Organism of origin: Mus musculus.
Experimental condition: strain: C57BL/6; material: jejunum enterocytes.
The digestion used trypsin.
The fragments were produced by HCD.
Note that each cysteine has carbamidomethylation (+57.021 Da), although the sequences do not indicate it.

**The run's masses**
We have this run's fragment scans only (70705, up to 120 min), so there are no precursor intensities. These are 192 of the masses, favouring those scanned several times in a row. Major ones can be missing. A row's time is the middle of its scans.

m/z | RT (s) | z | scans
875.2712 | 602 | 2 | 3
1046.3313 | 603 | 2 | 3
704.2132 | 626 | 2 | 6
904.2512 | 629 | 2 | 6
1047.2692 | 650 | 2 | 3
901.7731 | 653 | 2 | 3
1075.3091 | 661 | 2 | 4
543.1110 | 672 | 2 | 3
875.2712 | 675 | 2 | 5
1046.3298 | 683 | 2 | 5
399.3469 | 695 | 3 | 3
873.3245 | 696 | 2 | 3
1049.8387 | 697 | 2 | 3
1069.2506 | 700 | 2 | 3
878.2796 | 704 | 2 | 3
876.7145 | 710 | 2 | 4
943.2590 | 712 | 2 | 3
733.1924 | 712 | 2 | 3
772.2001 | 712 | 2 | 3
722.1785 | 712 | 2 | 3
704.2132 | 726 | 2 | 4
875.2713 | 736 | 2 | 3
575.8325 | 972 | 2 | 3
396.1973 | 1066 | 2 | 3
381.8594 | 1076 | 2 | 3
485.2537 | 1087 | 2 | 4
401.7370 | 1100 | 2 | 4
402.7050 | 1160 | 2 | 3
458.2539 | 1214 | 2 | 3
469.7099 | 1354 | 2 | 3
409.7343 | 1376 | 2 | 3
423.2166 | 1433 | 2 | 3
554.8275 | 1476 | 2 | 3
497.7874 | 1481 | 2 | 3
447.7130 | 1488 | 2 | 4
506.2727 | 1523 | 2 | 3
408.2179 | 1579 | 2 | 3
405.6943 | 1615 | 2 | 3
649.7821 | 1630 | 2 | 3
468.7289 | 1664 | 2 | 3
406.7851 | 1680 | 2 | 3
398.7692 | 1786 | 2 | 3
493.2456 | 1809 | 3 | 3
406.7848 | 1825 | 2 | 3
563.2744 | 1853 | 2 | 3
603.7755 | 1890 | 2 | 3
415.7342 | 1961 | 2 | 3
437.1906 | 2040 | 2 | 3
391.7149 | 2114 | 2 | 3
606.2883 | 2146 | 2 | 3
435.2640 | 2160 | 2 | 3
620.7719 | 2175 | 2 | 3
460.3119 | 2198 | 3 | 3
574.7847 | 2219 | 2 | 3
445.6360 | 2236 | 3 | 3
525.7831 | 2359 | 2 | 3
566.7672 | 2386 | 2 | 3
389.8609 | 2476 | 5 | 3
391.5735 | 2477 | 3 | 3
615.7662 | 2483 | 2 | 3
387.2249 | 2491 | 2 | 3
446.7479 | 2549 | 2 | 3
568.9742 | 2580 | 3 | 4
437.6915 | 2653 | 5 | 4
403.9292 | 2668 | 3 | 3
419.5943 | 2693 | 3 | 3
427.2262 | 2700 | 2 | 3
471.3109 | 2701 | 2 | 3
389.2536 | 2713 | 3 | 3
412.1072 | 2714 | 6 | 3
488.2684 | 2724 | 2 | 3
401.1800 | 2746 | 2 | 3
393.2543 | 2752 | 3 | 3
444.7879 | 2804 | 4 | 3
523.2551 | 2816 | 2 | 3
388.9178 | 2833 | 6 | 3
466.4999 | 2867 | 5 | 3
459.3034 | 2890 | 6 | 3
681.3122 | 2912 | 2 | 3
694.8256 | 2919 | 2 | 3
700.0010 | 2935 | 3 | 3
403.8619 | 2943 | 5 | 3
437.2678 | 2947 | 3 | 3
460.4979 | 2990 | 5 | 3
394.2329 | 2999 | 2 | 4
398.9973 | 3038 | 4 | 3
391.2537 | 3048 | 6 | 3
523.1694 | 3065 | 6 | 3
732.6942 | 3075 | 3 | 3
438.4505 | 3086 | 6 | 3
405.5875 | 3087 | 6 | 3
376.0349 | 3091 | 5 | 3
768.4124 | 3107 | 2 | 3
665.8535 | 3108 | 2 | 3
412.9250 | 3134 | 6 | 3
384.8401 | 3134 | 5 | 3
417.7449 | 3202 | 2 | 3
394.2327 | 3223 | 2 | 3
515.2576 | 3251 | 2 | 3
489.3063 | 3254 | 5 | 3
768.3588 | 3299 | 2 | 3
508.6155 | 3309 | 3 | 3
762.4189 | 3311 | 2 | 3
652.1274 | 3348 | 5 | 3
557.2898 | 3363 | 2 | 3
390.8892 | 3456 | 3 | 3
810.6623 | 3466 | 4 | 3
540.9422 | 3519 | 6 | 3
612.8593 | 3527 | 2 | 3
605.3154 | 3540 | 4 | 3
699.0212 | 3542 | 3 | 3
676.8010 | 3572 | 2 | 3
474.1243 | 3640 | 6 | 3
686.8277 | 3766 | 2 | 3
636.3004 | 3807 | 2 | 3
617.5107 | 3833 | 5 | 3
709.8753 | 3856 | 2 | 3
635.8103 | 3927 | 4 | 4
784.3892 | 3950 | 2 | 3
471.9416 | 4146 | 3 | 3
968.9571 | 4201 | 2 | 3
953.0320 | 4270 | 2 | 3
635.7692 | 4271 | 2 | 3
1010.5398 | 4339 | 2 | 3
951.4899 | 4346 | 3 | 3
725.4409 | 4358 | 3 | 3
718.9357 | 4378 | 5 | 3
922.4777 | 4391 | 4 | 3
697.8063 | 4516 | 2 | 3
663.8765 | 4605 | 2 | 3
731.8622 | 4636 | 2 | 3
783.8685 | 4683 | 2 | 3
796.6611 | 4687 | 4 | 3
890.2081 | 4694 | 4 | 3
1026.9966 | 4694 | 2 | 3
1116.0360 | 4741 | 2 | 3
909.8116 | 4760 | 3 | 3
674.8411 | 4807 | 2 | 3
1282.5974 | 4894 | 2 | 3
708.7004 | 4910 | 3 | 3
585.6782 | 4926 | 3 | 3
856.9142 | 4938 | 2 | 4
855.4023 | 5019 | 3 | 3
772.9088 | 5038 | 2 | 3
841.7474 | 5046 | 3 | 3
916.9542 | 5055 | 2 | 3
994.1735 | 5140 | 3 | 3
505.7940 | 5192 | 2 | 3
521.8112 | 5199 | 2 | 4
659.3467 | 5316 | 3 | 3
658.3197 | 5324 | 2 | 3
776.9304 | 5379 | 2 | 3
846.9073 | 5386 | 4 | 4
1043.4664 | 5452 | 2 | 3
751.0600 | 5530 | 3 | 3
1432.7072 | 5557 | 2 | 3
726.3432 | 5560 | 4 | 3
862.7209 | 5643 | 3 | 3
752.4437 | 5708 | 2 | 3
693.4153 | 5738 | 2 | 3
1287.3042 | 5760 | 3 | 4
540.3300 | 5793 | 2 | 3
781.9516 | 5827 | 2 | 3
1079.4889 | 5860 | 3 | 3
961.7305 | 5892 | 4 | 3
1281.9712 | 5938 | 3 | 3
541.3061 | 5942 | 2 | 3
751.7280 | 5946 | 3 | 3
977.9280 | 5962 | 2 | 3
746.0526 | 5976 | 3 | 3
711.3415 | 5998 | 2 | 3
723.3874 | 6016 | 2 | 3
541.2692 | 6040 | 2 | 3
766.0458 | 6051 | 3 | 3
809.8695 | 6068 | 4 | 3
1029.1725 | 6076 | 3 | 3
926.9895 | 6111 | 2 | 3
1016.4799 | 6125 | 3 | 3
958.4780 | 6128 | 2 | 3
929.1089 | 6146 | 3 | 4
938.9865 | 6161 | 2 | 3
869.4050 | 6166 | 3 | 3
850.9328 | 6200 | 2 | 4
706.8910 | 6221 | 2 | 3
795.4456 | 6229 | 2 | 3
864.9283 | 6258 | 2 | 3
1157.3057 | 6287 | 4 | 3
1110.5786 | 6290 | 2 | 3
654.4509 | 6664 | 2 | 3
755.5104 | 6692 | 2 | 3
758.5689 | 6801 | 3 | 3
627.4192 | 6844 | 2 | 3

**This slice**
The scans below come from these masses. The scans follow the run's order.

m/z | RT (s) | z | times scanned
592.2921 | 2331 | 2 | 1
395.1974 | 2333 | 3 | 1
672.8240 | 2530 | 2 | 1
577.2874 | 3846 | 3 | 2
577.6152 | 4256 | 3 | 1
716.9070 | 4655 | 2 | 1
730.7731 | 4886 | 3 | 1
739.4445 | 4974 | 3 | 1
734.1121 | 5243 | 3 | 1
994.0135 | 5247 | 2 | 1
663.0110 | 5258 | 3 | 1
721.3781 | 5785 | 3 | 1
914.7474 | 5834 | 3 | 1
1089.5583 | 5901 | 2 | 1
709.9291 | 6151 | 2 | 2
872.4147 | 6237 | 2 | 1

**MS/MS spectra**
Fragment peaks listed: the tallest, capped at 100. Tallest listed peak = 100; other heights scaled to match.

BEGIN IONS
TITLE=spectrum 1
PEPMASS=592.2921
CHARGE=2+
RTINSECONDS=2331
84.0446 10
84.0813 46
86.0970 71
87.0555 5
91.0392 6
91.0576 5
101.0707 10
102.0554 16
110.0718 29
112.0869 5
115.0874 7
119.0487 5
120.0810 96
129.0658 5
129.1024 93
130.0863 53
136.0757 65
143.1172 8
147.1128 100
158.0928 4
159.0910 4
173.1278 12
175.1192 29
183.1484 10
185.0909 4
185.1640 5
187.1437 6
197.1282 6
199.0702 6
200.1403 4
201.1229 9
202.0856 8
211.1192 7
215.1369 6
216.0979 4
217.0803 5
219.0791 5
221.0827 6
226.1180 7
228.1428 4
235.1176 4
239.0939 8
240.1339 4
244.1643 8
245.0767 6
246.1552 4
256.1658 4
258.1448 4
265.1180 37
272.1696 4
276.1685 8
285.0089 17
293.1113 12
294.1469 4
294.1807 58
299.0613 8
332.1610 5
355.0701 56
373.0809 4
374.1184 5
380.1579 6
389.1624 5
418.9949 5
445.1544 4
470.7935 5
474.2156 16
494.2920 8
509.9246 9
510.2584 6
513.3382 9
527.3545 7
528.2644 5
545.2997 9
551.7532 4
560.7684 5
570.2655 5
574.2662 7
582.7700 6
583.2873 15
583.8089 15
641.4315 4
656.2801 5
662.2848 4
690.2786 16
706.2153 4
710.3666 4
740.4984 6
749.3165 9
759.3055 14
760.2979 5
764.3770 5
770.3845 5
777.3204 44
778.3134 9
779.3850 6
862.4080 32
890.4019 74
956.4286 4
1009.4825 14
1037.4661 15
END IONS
Peak identities:
ion	m/z
imm E-H2O	84.0446
imm K-NH3	84.0813
imm L/I	86.0970
imm E	102.0554
imm R-NH3	112.0869
imm F	120.0810
y1-H2O	129.1024
y1-NH3	130.0863
y1	147.1128
internal SL-CO	173.1278
internal SE-H2O	199.0702
internal SL	201.1229
b2-NH3	211.1192
internal SE	217.0803
b2	228.1428
y2-H2O	276.1685
y2	294.1807
b7-H2O 2+	380.1579
b7 2+	389.1624
b4	474.2156
y4	494.2920
prec-H2O 2+	583.2873
b6	690.2786
y6	710.3666
a7	749.3165
b7-H2O	759.3055
b7-NH3	760.2979
b7	777.3204
a8	862.4080
b8	890.4019
y8	956.4286
b9	1037.4661
Putative IDs:
1. ARMDSESLFK, 99%

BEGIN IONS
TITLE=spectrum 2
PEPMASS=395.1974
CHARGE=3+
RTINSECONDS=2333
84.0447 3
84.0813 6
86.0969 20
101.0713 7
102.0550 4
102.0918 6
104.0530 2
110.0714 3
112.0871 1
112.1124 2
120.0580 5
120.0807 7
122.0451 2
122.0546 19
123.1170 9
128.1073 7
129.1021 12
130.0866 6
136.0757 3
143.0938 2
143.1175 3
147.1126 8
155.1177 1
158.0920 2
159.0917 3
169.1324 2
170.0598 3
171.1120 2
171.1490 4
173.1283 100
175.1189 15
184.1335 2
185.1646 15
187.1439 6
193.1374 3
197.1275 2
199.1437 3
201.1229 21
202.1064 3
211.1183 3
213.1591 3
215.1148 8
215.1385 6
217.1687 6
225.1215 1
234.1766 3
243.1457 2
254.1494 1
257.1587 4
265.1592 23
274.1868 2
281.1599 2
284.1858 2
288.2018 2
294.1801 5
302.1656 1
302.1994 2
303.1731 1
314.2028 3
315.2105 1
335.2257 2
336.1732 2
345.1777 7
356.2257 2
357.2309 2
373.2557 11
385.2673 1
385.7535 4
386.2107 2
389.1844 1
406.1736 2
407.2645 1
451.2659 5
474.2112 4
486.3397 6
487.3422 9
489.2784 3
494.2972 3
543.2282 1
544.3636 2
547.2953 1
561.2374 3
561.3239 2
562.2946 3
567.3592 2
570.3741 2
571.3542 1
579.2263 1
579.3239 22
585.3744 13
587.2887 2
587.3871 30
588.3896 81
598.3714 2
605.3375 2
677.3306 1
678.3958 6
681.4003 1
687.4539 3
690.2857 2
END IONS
Same neutral mass as scan 1, at another charge and at about the same time. Recurring here: that scan's b4, b6, y1, y2 and y4.
Peak identities:
ion	m/z
imm E-H2O	84.0447
imm K-NH3	84.0813
imm L/I	86.0969
imm E	102.0550
imm M	104.0530
imm R-NH3	112.0871
imm F	120.0807
y1-H2O	129.1021
y1-NH3	130.0866
y1	147.1126
b2-NH3	211.1183
y2	294.1801
y3	407.2645
b4	474.2112
y4	494.2972
b5-H2O	543.2282
b6	690.2857
Putative IDs:
1. ARMDSESLFK, 90%

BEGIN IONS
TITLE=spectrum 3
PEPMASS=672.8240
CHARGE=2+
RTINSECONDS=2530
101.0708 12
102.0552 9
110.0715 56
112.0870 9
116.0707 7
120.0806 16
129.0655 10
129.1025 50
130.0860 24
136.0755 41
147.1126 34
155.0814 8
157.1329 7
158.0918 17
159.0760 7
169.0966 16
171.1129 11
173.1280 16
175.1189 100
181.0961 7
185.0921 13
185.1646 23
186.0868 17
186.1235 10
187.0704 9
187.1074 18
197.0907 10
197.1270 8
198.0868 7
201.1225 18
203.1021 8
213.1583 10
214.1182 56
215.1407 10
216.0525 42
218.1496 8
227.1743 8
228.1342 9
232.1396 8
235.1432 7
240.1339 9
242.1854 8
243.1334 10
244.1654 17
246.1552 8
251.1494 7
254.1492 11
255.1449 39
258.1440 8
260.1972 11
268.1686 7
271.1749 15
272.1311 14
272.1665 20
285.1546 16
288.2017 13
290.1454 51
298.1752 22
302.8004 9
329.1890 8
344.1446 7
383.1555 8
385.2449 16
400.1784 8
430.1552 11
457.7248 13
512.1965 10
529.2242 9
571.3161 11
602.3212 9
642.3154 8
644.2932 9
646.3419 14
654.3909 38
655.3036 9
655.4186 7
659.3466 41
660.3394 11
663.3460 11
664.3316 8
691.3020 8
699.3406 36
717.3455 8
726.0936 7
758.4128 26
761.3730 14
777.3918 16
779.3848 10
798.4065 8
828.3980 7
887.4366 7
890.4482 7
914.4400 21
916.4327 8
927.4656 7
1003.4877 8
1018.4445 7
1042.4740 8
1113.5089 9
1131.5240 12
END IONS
Peak identities: no ion series assigned
Putative IDs: none found

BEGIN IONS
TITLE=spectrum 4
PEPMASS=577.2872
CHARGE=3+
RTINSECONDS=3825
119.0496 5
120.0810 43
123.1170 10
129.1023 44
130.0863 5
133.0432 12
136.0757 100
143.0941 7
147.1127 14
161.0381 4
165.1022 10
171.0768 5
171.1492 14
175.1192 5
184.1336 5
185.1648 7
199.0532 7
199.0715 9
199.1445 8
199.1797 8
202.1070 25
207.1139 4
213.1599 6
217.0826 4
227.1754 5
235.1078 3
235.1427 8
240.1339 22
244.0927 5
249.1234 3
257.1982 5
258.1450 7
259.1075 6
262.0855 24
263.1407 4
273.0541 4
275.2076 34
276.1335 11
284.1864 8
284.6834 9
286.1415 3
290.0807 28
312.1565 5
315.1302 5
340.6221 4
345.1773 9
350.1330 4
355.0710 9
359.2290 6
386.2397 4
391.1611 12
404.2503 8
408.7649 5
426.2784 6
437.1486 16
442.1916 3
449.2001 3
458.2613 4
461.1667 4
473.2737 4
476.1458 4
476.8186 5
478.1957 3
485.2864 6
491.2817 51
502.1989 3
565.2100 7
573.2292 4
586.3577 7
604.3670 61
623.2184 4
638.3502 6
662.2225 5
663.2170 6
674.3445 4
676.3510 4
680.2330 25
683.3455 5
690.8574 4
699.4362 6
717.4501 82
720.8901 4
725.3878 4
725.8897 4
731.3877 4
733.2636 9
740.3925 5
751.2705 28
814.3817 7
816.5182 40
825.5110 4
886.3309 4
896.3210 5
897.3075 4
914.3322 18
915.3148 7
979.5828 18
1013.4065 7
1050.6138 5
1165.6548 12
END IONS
Peak identities:
ion	m/z
imm F	120.0810
y1-H2O	129.1023
y1-NH3	130.0863
a1	133.0432
imm Y	136.0757
y1	147.1127
internal VL-CO	185.1648
internal SE-H2O	199.0715
internal LL-CO	199.1797
internal AY-CO	207.1139
internal VL	213.1599
internal SE	217.0826
internal LL	227.1754
internal AY	235.1078
internal YV-CO	235.1427
internal EK-H2O	240.1339
internal QD	244.0927
y2-H2O	257.1982
internal EK	258.1450
a2	262.0855
internal YV	263.1407
y2	275.2076
internal FQ	276.1335
b2	290.0807
internal QDA	315.1302
internal SEK	345.1773
internal DAY	350.1330
y6 2+	359.2290
y3-H2O	386.2397
internal FQD	391.1611
y3	404.2503
y7 2+	408.7649
b3	437.1486
internal DAYV	449.2001
internal LSEK	458.2613
y4-H2O	473.2737
internal QDAY	478.1957
y4	491.2817
b4	565.2100
y5-H2O	586.3577
y5	604.3670
y11-H2O 2+	638.3502
b5-H2O	662.2225
b5	680.2330
y6-H2O	699.4362
y6	717.4501
y12 2+	720.8901
b6-H2O	733.2636
b6	751.2705
y7	816.5182
b7-H2O	896.3210
b7-NH3	897.3075
b7	914.3322
y8	979.5828
b8	1013.4065
y9	1050.6138
y10	1165.6548
Putative IDs:
1. CEFQDAYVLLSEKK, 99%

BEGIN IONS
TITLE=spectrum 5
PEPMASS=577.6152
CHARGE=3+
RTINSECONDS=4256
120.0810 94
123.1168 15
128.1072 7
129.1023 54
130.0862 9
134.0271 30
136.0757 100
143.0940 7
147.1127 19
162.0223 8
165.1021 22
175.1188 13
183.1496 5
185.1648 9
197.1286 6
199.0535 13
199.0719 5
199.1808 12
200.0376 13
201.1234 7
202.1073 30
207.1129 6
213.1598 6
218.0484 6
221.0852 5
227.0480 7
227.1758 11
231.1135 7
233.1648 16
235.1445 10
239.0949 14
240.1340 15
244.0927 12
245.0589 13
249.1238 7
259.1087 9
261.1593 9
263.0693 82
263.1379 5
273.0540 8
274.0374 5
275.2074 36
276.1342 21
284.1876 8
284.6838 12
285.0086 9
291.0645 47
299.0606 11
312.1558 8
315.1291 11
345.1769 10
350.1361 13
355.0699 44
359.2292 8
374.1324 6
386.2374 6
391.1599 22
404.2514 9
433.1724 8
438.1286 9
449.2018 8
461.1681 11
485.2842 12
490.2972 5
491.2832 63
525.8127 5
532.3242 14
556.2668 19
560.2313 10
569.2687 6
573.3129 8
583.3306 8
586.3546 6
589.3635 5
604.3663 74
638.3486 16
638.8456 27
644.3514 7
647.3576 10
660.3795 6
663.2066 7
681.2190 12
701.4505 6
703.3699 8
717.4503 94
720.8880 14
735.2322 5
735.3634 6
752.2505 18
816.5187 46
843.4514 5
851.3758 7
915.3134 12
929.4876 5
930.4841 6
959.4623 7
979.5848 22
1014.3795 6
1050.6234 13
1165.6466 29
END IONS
Peak identities: no ion series assigned
Putative IDs: no reliable match

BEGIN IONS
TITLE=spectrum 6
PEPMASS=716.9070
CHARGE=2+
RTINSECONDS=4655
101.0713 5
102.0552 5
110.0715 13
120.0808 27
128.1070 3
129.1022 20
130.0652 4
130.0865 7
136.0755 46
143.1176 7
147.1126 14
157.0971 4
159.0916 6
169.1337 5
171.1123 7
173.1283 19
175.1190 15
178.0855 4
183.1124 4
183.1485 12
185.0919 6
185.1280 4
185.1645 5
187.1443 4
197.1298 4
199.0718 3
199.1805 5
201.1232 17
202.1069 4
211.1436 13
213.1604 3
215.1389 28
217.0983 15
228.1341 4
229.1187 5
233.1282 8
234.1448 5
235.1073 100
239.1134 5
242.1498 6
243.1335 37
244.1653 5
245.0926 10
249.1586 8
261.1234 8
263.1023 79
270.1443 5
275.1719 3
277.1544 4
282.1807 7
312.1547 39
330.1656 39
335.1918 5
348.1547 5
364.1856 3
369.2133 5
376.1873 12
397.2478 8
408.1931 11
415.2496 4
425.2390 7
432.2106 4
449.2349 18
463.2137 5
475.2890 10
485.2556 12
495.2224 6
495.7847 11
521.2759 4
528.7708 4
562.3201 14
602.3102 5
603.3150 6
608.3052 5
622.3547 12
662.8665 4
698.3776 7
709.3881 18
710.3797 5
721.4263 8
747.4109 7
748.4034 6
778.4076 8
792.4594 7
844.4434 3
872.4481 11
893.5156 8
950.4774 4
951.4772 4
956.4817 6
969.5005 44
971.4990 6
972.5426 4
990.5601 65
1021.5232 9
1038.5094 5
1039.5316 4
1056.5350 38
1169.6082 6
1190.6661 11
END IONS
Peak identities:
ion	m/z
imm Q	101.0713
imm E	102.0552
imm F	120.0808
y1-H2O	129.1022
y1-NH3	130.0865
y1	147.1126
a2	215.1389
b2	243.1335
internal PTA	270.1443
y2	275.1719
b3-H2O	312.1547
b3	330.1656
internal PTAV	369.2133
b4-H2O	425.2390
y4	475.2890
y9 2+	495.7847
internal PTAVFS	603.3150
y5	622.3547
y6	721.4263
y7	792.4594
y8	893.5156
y9-H2O	972.5426
y9	990.5601
y11	1190.6661
Putative IDs:
1. LESLPTAVFSLQK, 99%

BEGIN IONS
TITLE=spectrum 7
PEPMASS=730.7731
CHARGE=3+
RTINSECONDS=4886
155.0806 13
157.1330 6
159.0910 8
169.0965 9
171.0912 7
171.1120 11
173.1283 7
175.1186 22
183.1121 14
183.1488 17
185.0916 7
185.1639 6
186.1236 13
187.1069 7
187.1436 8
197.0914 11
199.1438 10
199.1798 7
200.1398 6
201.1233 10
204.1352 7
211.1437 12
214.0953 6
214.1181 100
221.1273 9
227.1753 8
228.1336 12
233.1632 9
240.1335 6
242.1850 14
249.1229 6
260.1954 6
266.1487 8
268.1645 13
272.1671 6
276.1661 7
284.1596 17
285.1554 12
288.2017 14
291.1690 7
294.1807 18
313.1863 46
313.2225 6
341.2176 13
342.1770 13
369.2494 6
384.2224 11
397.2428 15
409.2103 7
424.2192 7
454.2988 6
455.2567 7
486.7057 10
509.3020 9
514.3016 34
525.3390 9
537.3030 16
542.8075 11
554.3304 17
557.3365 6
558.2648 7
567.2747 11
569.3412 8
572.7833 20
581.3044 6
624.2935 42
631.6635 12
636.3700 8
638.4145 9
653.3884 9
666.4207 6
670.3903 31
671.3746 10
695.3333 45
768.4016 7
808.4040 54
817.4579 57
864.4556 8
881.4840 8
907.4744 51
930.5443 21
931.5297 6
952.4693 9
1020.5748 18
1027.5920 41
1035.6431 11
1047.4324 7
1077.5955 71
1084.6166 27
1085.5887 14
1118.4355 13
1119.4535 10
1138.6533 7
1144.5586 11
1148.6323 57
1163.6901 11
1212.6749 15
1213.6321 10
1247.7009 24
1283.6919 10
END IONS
Peak identities:
ion	m/z
internal GVA	228.1336
b2	242.1850
y2	260.1954
internal PSV-H2O	266.1487
internal GPL	268.1645
internal PSV	284.1596
internal GVAG	285.1554
internal KPS	313.1863
internal IGVA	341.2176
internal PSVI	397.2428
b9 2+	454.2988
y9 2+	514.3016
b5	525.3390
y10 2+	542.8075
y5	569.3412
b6	638.4145
y6	670.3903
y7	817.4579
y8	930.5443
y9	1027.5920
b11	1035.6431
y10	1084.6166
y12	1212.6749
y13	1283.6919
Putative IDs:
1. LKPSVIIGVAGAGPLFTH[Oxidation]GVIK, 65%

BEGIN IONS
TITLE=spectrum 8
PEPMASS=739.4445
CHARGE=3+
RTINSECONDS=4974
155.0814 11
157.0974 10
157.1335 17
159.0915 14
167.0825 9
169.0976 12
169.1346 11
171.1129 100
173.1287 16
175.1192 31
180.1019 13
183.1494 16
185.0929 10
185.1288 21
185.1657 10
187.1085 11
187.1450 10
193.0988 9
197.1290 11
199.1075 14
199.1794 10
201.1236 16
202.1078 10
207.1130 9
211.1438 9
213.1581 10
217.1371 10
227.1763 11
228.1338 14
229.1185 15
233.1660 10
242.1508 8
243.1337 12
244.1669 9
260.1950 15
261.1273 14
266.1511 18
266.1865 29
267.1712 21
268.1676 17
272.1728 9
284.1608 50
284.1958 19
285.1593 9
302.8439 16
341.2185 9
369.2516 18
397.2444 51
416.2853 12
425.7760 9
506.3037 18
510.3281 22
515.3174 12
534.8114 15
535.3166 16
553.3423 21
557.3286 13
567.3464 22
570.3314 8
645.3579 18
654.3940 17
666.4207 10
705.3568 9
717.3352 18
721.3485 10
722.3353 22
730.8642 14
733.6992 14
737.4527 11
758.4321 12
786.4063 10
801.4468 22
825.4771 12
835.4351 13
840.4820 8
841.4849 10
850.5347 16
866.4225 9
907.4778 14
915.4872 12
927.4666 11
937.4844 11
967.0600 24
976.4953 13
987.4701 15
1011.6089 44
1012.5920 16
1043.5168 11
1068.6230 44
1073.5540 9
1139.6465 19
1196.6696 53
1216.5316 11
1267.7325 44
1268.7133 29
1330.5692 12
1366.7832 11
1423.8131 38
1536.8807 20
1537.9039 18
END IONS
Peak identities:
ion	m/z
internal GVA	228.1338
y2	260.1950
internal PSV-H2O	266.1511
b2-H2O	266.1865
b2-NH3	267.1712
internal PSV	284.1608
b2	284.1958
internal IGVA	341.2185
internal PSVI	397.2444
y4	416.2853
b8 2+	425.7760
y9 2+	506.3037
internal PSVII	510.3281
y10 2+	534.8114
y10 2+ isotope	535.3166
y5	553.3423
b5	567.3464
y11 2+	570.3314
y6	654.3940
y7	801.4468
y17 2+	825.4771
b8	850.5347
y20 2+	967.0600
y9	1011.6089
y10	1068.6230
y11	1139.6465
y12	1196.6696
y13	1267.7325
y14	1366.7832
y15	1423.8131
y16	1536.8807
Putative IDs:
1. [Acetyl]-LKPSVIIGVAGAGPLFTHGVIK, 55%
2. LK[Acetyl]PSVIIGVAGAGPLFTHGVIK, 35%

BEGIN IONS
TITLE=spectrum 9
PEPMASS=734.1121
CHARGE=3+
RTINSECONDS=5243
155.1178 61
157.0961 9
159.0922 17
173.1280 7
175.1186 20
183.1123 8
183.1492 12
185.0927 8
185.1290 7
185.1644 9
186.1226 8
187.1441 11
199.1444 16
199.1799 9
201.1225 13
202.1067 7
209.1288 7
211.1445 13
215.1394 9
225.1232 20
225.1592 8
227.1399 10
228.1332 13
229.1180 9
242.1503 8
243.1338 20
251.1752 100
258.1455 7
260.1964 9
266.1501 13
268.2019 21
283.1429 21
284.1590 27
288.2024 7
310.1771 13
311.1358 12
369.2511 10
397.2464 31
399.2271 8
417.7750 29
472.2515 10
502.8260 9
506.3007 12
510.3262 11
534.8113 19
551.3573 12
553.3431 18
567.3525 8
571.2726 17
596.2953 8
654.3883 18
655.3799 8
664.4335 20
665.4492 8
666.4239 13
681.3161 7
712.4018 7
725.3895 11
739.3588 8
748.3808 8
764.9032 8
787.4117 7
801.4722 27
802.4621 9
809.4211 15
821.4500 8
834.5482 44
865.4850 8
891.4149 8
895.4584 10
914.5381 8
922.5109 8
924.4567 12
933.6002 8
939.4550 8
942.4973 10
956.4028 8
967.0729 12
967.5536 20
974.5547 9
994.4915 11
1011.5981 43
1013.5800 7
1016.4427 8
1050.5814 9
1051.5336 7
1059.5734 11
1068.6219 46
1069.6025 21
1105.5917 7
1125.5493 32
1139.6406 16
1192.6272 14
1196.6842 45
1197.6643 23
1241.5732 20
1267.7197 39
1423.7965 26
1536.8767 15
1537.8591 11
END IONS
Peak identities:
ion	m/z
internal GVA	228.1332
b2-NH3	251.1752
y2	260.1964
internal PSV-H2O	266.1501
b2	268.2019
internal PSV	284.1590
b8 2+	417.7750
b10 2+	502.8260
y9 2+	506.3007
internal PSVII	510.3262
y10 2+	534.8113
b5	551.3573
y5	553.3431
y6	654.3883
b6	664.4335
y15 2+	712.4018
y7	801.4722
b8	834.5482
y8	914.5381
b9	933.6002
y20 2+	967.0729
y9	1011.5981
y10	1068.6219
y11	1139.6406
y12	1196.6842
y13	1267.7197
y15	1423.7965
y16	1536.8767
Putative IDs:
1. [Delta:H(2)C(2)]-LKPSVIIGVAGAGPLFTHGVIK, 85%

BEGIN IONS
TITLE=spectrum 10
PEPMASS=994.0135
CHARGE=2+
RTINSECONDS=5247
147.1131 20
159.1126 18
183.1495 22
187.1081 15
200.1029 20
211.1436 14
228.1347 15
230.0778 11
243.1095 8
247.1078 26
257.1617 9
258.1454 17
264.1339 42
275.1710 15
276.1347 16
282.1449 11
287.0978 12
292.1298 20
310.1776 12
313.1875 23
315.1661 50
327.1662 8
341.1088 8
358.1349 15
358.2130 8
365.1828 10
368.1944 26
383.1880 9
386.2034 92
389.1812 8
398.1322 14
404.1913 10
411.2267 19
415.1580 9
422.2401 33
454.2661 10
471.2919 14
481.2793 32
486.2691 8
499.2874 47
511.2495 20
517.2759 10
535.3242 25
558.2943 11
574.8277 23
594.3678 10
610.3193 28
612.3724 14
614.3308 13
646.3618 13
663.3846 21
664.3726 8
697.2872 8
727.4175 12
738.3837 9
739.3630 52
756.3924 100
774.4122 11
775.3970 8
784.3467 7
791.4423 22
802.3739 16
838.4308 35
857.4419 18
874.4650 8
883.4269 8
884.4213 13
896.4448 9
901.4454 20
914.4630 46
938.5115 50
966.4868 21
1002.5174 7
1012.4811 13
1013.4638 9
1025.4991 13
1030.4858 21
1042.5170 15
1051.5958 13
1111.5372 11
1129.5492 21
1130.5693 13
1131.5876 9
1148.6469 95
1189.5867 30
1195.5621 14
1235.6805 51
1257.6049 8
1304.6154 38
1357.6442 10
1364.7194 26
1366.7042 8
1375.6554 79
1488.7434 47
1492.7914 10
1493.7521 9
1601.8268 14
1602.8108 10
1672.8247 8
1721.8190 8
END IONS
Peak identities:
ion	m/z
y1	147.1131
a2	159.1126
b2	187.1081
internal QA	200.1029
internal VQ	228.1347
internal FQ	276.1347
y2	310.1776
internal QAL	313.1875
b3	315.1661
b4-H2O	368.1944
b4	386.2034
y3	411.2267
a5	471.2919
b5-H2O	481.2793
b5	499.2874
y4	558.2943
b6-H2O	594.3678
b6	612.3724
y6-H2O	738.3837
y6-NH3	739.3630
y6	756.3924
y7	857.4419
y8-H2O	896.4448
y8	914.4630
y9-NH3	1025.4991
y9	1042.5170
y10	1189.5867
y11	1304.6154
y12-H2O	1357.6442
y12	1375.6554
y13	1488.7434
y14	1601.8268
Putative IDs:
1. SVQALIADFQGTPTFTYK, 99%
Probable co-eluting peptide: QYPPSTQVEVQNDGAESPIFQQLFQK/3 at m/z 993.49, with y2 275.1710, b2 292.1298, b3 389.1812, y3 422.2401, y4 535.3242, y5 663.3846, y6 791.4423, b7 802.3739, b8 901.4454, y7 938.5115, b9 1030.4858, y8 1051.5958, b10 1129.5492, y9 1148.6469, y10 1235.6805, b11 1257.6049, y11 1364.7194, y13 1492.7914

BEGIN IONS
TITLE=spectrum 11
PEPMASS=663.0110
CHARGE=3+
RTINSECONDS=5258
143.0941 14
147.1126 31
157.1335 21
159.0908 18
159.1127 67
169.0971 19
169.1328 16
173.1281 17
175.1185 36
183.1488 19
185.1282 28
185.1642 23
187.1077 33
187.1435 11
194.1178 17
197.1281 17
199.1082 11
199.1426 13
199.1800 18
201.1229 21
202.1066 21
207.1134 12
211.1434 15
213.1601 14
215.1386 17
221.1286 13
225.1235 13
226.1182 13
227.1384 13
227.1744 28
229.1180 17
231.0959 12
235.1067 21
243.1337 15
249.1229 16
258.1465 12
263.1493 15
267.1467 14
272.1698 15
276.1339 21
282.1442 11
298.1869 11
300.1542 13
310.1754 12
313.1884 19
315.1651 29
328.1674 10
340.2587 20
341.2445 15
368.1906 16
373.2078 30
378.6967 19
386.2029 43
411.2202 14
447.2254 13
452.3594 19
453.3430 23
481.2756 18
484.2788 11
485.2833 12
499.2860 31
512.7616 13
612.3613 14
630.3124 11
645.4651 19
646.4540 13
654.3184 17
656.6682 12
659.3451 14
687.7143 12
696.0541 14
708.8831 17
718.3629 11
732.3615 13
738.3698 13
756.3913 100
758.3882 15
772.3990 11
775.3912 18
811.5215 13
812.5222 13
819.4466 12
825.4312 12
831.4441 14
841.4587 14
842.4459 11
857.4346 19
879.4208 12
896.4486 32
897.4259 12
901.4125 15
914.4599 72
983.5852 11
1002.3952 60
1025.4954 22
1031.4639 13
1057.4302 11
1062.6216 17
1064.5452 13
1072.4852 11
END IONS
The same neutral mass as scan 10, at another charge and at about the same time. The peaks in common include that scan's b4, b5, y1, y2, y3, y6, y7 and y8.
Peak identities:
ion	m/z
y1	147.1126
a2	159.1127
b2-H2O	169.0971
b2	187.1077
internal IAD	300.1542
y2	310.1754
internal QAL	313.1884
b3	315.1651
b4-H2O	368.1906
y6 2+	378.6967
b4	386.2029
y3	411.2202
internal IADF	447.2254
b5-H2O	481.2756
b5	499.2860
y9-H2O 2+	512.7616
y6	756.3913
y7	857.4346
y8-H2O	896.4486
y8-NH3	897.4259
y8	914.4599
y9-NH3	1025.4954
Putative IDs:
1. SVQALIADFQGTPTFTYK, 99%

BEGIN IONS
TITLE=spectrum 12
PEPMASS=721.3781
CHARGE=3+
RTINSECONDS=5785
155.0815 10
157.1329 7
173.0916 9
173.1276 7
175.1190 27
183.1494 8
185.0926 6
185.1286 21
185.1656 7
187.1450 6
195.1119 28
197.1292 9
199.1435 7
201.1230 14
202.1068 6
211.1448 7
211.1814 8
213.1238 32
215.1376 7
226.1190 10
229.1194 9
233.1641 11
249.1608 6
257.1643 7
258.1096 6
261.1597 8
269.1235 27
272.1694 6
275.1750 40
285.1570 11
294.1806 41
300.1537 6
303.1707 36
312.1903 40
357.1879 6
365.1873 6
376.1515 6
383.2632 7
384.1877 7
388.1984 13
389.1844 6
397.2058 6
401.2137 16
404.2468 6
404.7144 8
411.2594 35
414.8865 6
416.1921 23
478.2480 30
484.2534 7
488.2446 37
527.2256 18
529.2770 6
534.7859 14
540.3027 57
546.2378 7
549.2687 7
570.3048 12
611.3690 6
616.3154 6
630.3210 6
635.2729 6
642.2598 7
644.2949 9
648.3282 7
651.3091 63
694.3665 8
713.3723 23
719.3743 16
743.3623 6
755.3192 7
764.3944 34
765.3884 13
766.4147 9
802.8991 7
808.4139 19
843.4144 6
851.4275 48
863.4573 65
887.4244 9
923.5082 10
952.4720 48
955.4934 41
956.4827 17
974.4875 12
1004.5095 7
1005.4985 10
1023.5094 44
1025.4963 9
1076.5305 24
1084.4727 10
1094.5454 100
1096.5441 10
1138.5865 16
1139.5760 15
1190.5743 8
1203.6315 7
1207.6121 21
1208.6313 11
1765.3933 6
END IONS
Peak identities:
ion	m/z
internal PG	155.0815
internal AT	173.0916
internal SL-CO	173.1276
y1	175.1190
internal SP	185.0926
a2	185.1286
b2-H2O	195.1119
internal VV	199.1435
internal SL	201.1230
b2	213.1238
internal VE	229.1194
internal FI-CO	233.1641
internal FI	261.1597
internal PGN	269.1235
b3-H2O	294.1806
b3	312.1903
a4	383.2632
y3-NH3	384.1877
y3	401.2137
b4	411.2594
internal PGNF	416.1921
y4	488.2446
internal PGNFI	529.2770
b5	540.3027
y5	651.3091
b7	694.3665
y6	764.3944
y15-H2O 2+	802.8991
b8	808.4139
y7	851.4275
y8	952.4720
b9	955.4934
y9-H2O	1005.4985
y9	1023.5094
y10-H2O	1076.5305
y10	1094.5454
Putative IDs:
1. [Delta:H(2)C(2)]-VSVVEPGNFIAATSLYSPER, 85%

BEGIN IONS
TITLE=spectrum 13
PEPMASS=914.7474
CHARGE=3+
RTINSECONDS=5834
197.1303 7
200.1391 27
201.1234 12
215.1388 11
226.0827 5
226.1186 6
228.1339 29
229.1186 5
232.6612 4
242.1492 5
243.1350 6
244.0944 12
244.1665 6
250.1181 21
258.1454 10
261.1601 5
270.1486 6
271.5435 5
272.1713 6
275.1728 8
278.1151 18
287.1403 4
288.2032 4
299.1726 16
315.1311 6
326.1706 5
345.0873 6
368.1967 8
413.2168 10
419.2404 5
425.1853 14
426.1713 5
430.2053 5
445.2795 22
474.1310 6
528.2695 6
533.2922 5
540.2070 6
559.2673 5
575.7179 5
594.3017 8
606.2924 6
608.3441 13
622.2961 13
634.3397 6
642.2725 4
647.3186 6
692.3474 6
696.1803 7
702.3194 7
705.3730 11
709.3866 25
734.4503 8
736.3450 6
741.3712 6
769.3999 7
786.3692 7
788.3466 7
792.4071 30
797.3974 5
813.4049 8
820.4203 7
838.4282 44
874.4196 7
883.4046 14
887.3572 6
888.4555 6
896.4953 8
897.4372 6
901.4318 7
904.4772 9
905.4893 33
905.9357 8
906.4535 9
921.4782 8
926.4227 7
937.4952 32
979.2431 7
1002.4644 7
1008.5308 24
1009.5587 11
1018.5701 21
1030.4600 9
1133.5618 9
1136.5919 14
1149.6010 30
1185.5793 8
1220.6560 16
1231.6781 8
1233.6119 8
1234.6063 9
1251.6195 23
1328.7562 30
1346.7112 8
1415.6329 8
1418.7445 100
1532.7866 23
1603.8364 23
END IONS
Peak identities:
ion	m/z
a2	250.1181
y2-NH3	258.1454
y2	275.1728
b2	278.1151
internal QAV	299.1726
internal DQA	315.1311
b3	425.1853
y4	445.2795
b4	540.2070
y5	608.3441
y6	709.3866
y7-H2O	820.4203
y7	838.4282
b7-H2O	883.4046
y8	937.4952
y9	1008.5308
b8	1030.4600
y10	1136.5919
y11-H2O	1233.6119
y11-NH3	1234.6063
y11	1251.6195
Putative IDs:
1. NYFDFTLECDSVDQAVETYGLQK, 99%

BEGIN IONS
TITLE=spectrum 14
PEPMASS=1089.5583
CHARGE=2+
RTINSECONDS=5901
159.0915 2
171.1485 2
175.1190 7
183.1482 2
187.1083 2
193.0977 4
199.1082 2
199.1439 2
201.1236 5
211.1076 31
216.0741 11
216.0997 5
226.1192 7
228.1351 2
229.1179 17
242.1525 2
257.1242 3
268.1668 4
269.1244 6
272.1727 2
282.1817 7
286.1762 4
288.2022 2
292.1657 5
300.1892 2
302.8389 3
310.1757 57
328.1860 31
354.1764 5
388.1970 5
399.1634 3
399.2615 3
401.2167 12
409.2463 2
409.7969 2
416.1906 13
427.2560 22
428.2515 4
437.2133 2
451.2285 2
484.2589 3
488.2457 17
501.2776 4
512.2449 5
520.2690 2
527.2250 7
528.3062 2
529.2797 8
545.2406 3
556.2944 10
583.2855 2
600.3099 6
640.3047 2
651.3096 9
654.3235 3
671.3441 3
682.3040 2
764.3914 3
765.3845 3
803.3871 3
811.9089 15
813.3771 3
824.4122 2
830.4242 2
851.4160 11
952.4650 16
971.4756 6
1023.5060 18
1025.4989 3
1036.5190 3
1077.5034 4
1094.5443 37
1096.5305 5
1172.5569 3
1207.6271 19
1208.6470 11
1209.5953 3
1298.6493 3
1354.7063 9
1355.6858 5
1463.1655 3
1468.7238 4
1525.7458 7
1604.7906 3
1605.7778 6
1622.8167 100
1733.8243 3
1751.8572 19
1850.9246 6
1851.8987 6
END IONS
Compared with scan 12, this peptide measures about 15.99 Da heavier. Recurring here: that scan's y3, y4, y5, y6, y7, y8, y9 and y10. Shifted by that mass: scan 12's b2 to 229.1179, b3 to 328.1860, b4 to 427.2560, b5 to 556.2944, b8 to 824.4122.
Peak identities:
ion	m/z
internal VV-CO	171.1485
y1	175.1190
internal SV	187.1083
internal VV	199.1439
a2	201.1236
b2-H2O	211.1076
b2	229.1179
internal SVV-H2O	268.1668
internal PGN	269.1244
internal SVV	286.1762
a3	300.1892
b3-H2O	310.1757
b3	328.1860
a4	399.2615
y3	401.2167
b4-H2O	409.2463
internal PGNF	416.1906
b4	427.2560
y4	488.2457
b5	556.2944
internal PGNFIA	600.3099
y5	651.3096
y6	764.3914
y15-NH3 2+	803.3871
y15 2+	811.9089
b8	824.4122
y7	851.4160
y8	952.4650
b9	971.4756
y9	1023.5060
y10-NH3	1077.5034
y10	1094.5443
y11	1207.6271
b12-H2O	1208.6470
b12-NH3	1209.5953
y12	1354.7063
y13	1468.7238
y14	1525.7458
y15-H2O	1604.7906
y15-NH3	1605.7778
y15	1622.8167
y16-H2O	1733.8243
y16	1751.8572
y17	1850.9246
Putative IDs:
1. [Acetyl]-VSVVEPGNFIAATSLYSPER, 85%

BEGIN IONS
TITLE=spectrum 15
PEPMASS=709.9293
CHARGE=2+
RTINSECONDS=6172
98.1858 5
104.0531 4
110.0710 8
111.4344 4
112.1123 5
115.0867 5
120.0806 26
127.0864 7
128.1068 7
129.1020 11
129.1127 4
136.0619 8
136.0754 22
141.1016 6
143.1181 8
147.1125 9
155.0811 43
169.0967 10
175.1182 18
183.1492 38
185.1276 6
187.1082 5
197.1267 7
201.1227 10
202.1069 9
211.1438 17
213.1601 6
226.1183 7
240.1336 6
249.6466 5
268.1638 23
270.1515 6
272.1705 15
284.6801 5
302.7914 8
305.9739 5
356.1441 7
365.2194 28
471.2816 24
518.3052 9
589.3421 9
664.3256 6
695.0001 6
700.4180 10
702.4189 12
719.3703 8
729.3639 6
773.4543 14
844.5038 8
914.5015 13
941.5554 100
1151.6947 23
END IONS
Peak identities:
ion	m/z
imm F	120.0806
a2	127.0864
imm R	129.1127
internal PA-CO	141.1016
b2	155.0811
internal PA	169.0967
y1	175.1182
internal LP-CO	183.1492
internal AL	185.1276
internal VP	197.1267
internal LP	211.1438
internal PAA	240.1336
b3	268.1638
y2	272.1705
b4	365.2194
y9 2+	471.2816
y4	518.3052
y5	589.3421
y6	702.4189
y7	773.4543
y8	844.5038
y9	941.5554
y11	1151.6947
Putative IDs:
1. [Delta:H(2)C(2)]-AGLPLPAALAFVPR, 90%

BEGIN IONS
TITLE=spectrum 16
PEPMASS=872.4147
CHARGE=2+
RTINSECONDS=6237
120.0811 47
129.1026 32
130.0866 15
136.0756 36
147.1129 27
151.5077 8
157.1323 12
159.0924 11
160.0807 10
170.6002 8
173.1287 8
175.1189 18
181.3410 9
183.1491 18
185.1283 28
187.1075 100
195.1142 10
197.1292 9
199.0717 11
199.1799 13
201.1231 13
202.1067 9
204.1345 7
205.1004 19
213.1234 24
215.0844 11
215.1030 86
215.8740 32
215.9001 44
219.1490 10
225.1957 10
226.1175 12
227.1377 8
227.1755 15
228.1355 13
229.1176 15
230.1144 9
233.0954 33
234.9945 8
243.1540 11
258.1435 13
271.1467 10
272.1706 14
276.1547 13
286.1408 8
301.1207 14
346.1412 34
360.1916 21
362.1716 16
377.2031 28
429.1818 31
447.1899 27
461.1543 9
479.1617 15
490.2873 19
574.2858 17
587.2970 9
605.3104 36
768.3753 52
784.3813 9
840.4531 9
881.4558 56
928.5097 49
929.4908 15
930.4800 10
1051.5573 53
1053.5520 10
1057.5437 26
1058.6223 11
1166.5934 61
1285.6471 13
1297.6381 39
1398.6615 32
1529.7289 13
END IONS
Peak identities:
ion	m/z
y1-H2O	129.1026
y1-NH3	130.0866
imm Y	136.0756
y1	147.1129
a2	187.1075
internal LL-CO	199.1799
internal DL-CO	201.1231
internal MT-CO	205.1004
internal MT-H2O	215.0844
b2	215.1030
internal LL	227.1755
internal DL	229.1176
internal MT	233.0954
y2-H2O	258.1435
y2	276.1547
internal DGL	286.1408
b3	346.1412
y3	377.2031
b4-H2O	429.1818
b4	447.1899
internal MTMD	479.1617
y4	490.2873
y5-H2O	587.2970
y5	605.3104
y6	768.3753
y7	881.4558
y9	1051.5573
y10	1166.5934
y11	1297.6381
y12	1398.6615
y13	1529.7289
Putative IDs:
1. DVMTMDGLLYDLTEK, 99%

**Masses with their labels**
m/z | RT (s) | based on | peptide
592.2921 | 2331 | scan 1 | ARMDSESLFK
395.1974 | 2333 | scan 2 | ARMDSESLFK
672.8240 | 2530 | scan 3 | unlabelled
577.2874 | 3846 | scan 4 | CEFQDAYVLLSEKK
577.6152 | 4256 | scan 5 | unlabelled
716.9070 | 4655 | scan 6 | LESLPTAVFSLQK
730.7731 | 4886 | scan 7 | LKPSVIIGVAGAGPLFTH[Oxidation]GVIK (uncertain)
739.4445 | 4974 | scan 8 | [Acetyl]-LKPSVIIGVAGAGPLFTHGVIK (site uncertain)
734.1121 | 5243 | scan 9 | [Delta:H(2)C(2)]-LKPSVIIGVAGAGPLFTHGVIK
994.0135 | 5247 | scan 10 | SVQALIADFQGTPTFTYK
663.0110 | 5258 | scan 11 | SVQALIADFQGTPTFTYK
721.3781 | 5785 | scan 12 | [Delta:H(2)C(2)]-VSVVEPGNFIAATSLYSPER
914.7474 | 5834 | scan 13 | NYFDFTLECDSVDQAVETYGLQK
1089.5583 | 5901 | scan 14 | [Acetyl]-VSVVEPGNFIAATSLYSPER
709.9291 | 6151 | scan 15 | [Delta:H(2)C(2)]-AGLPLPAALAFVPR
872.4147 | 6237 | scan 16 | DVMTMDGLLYDLTEK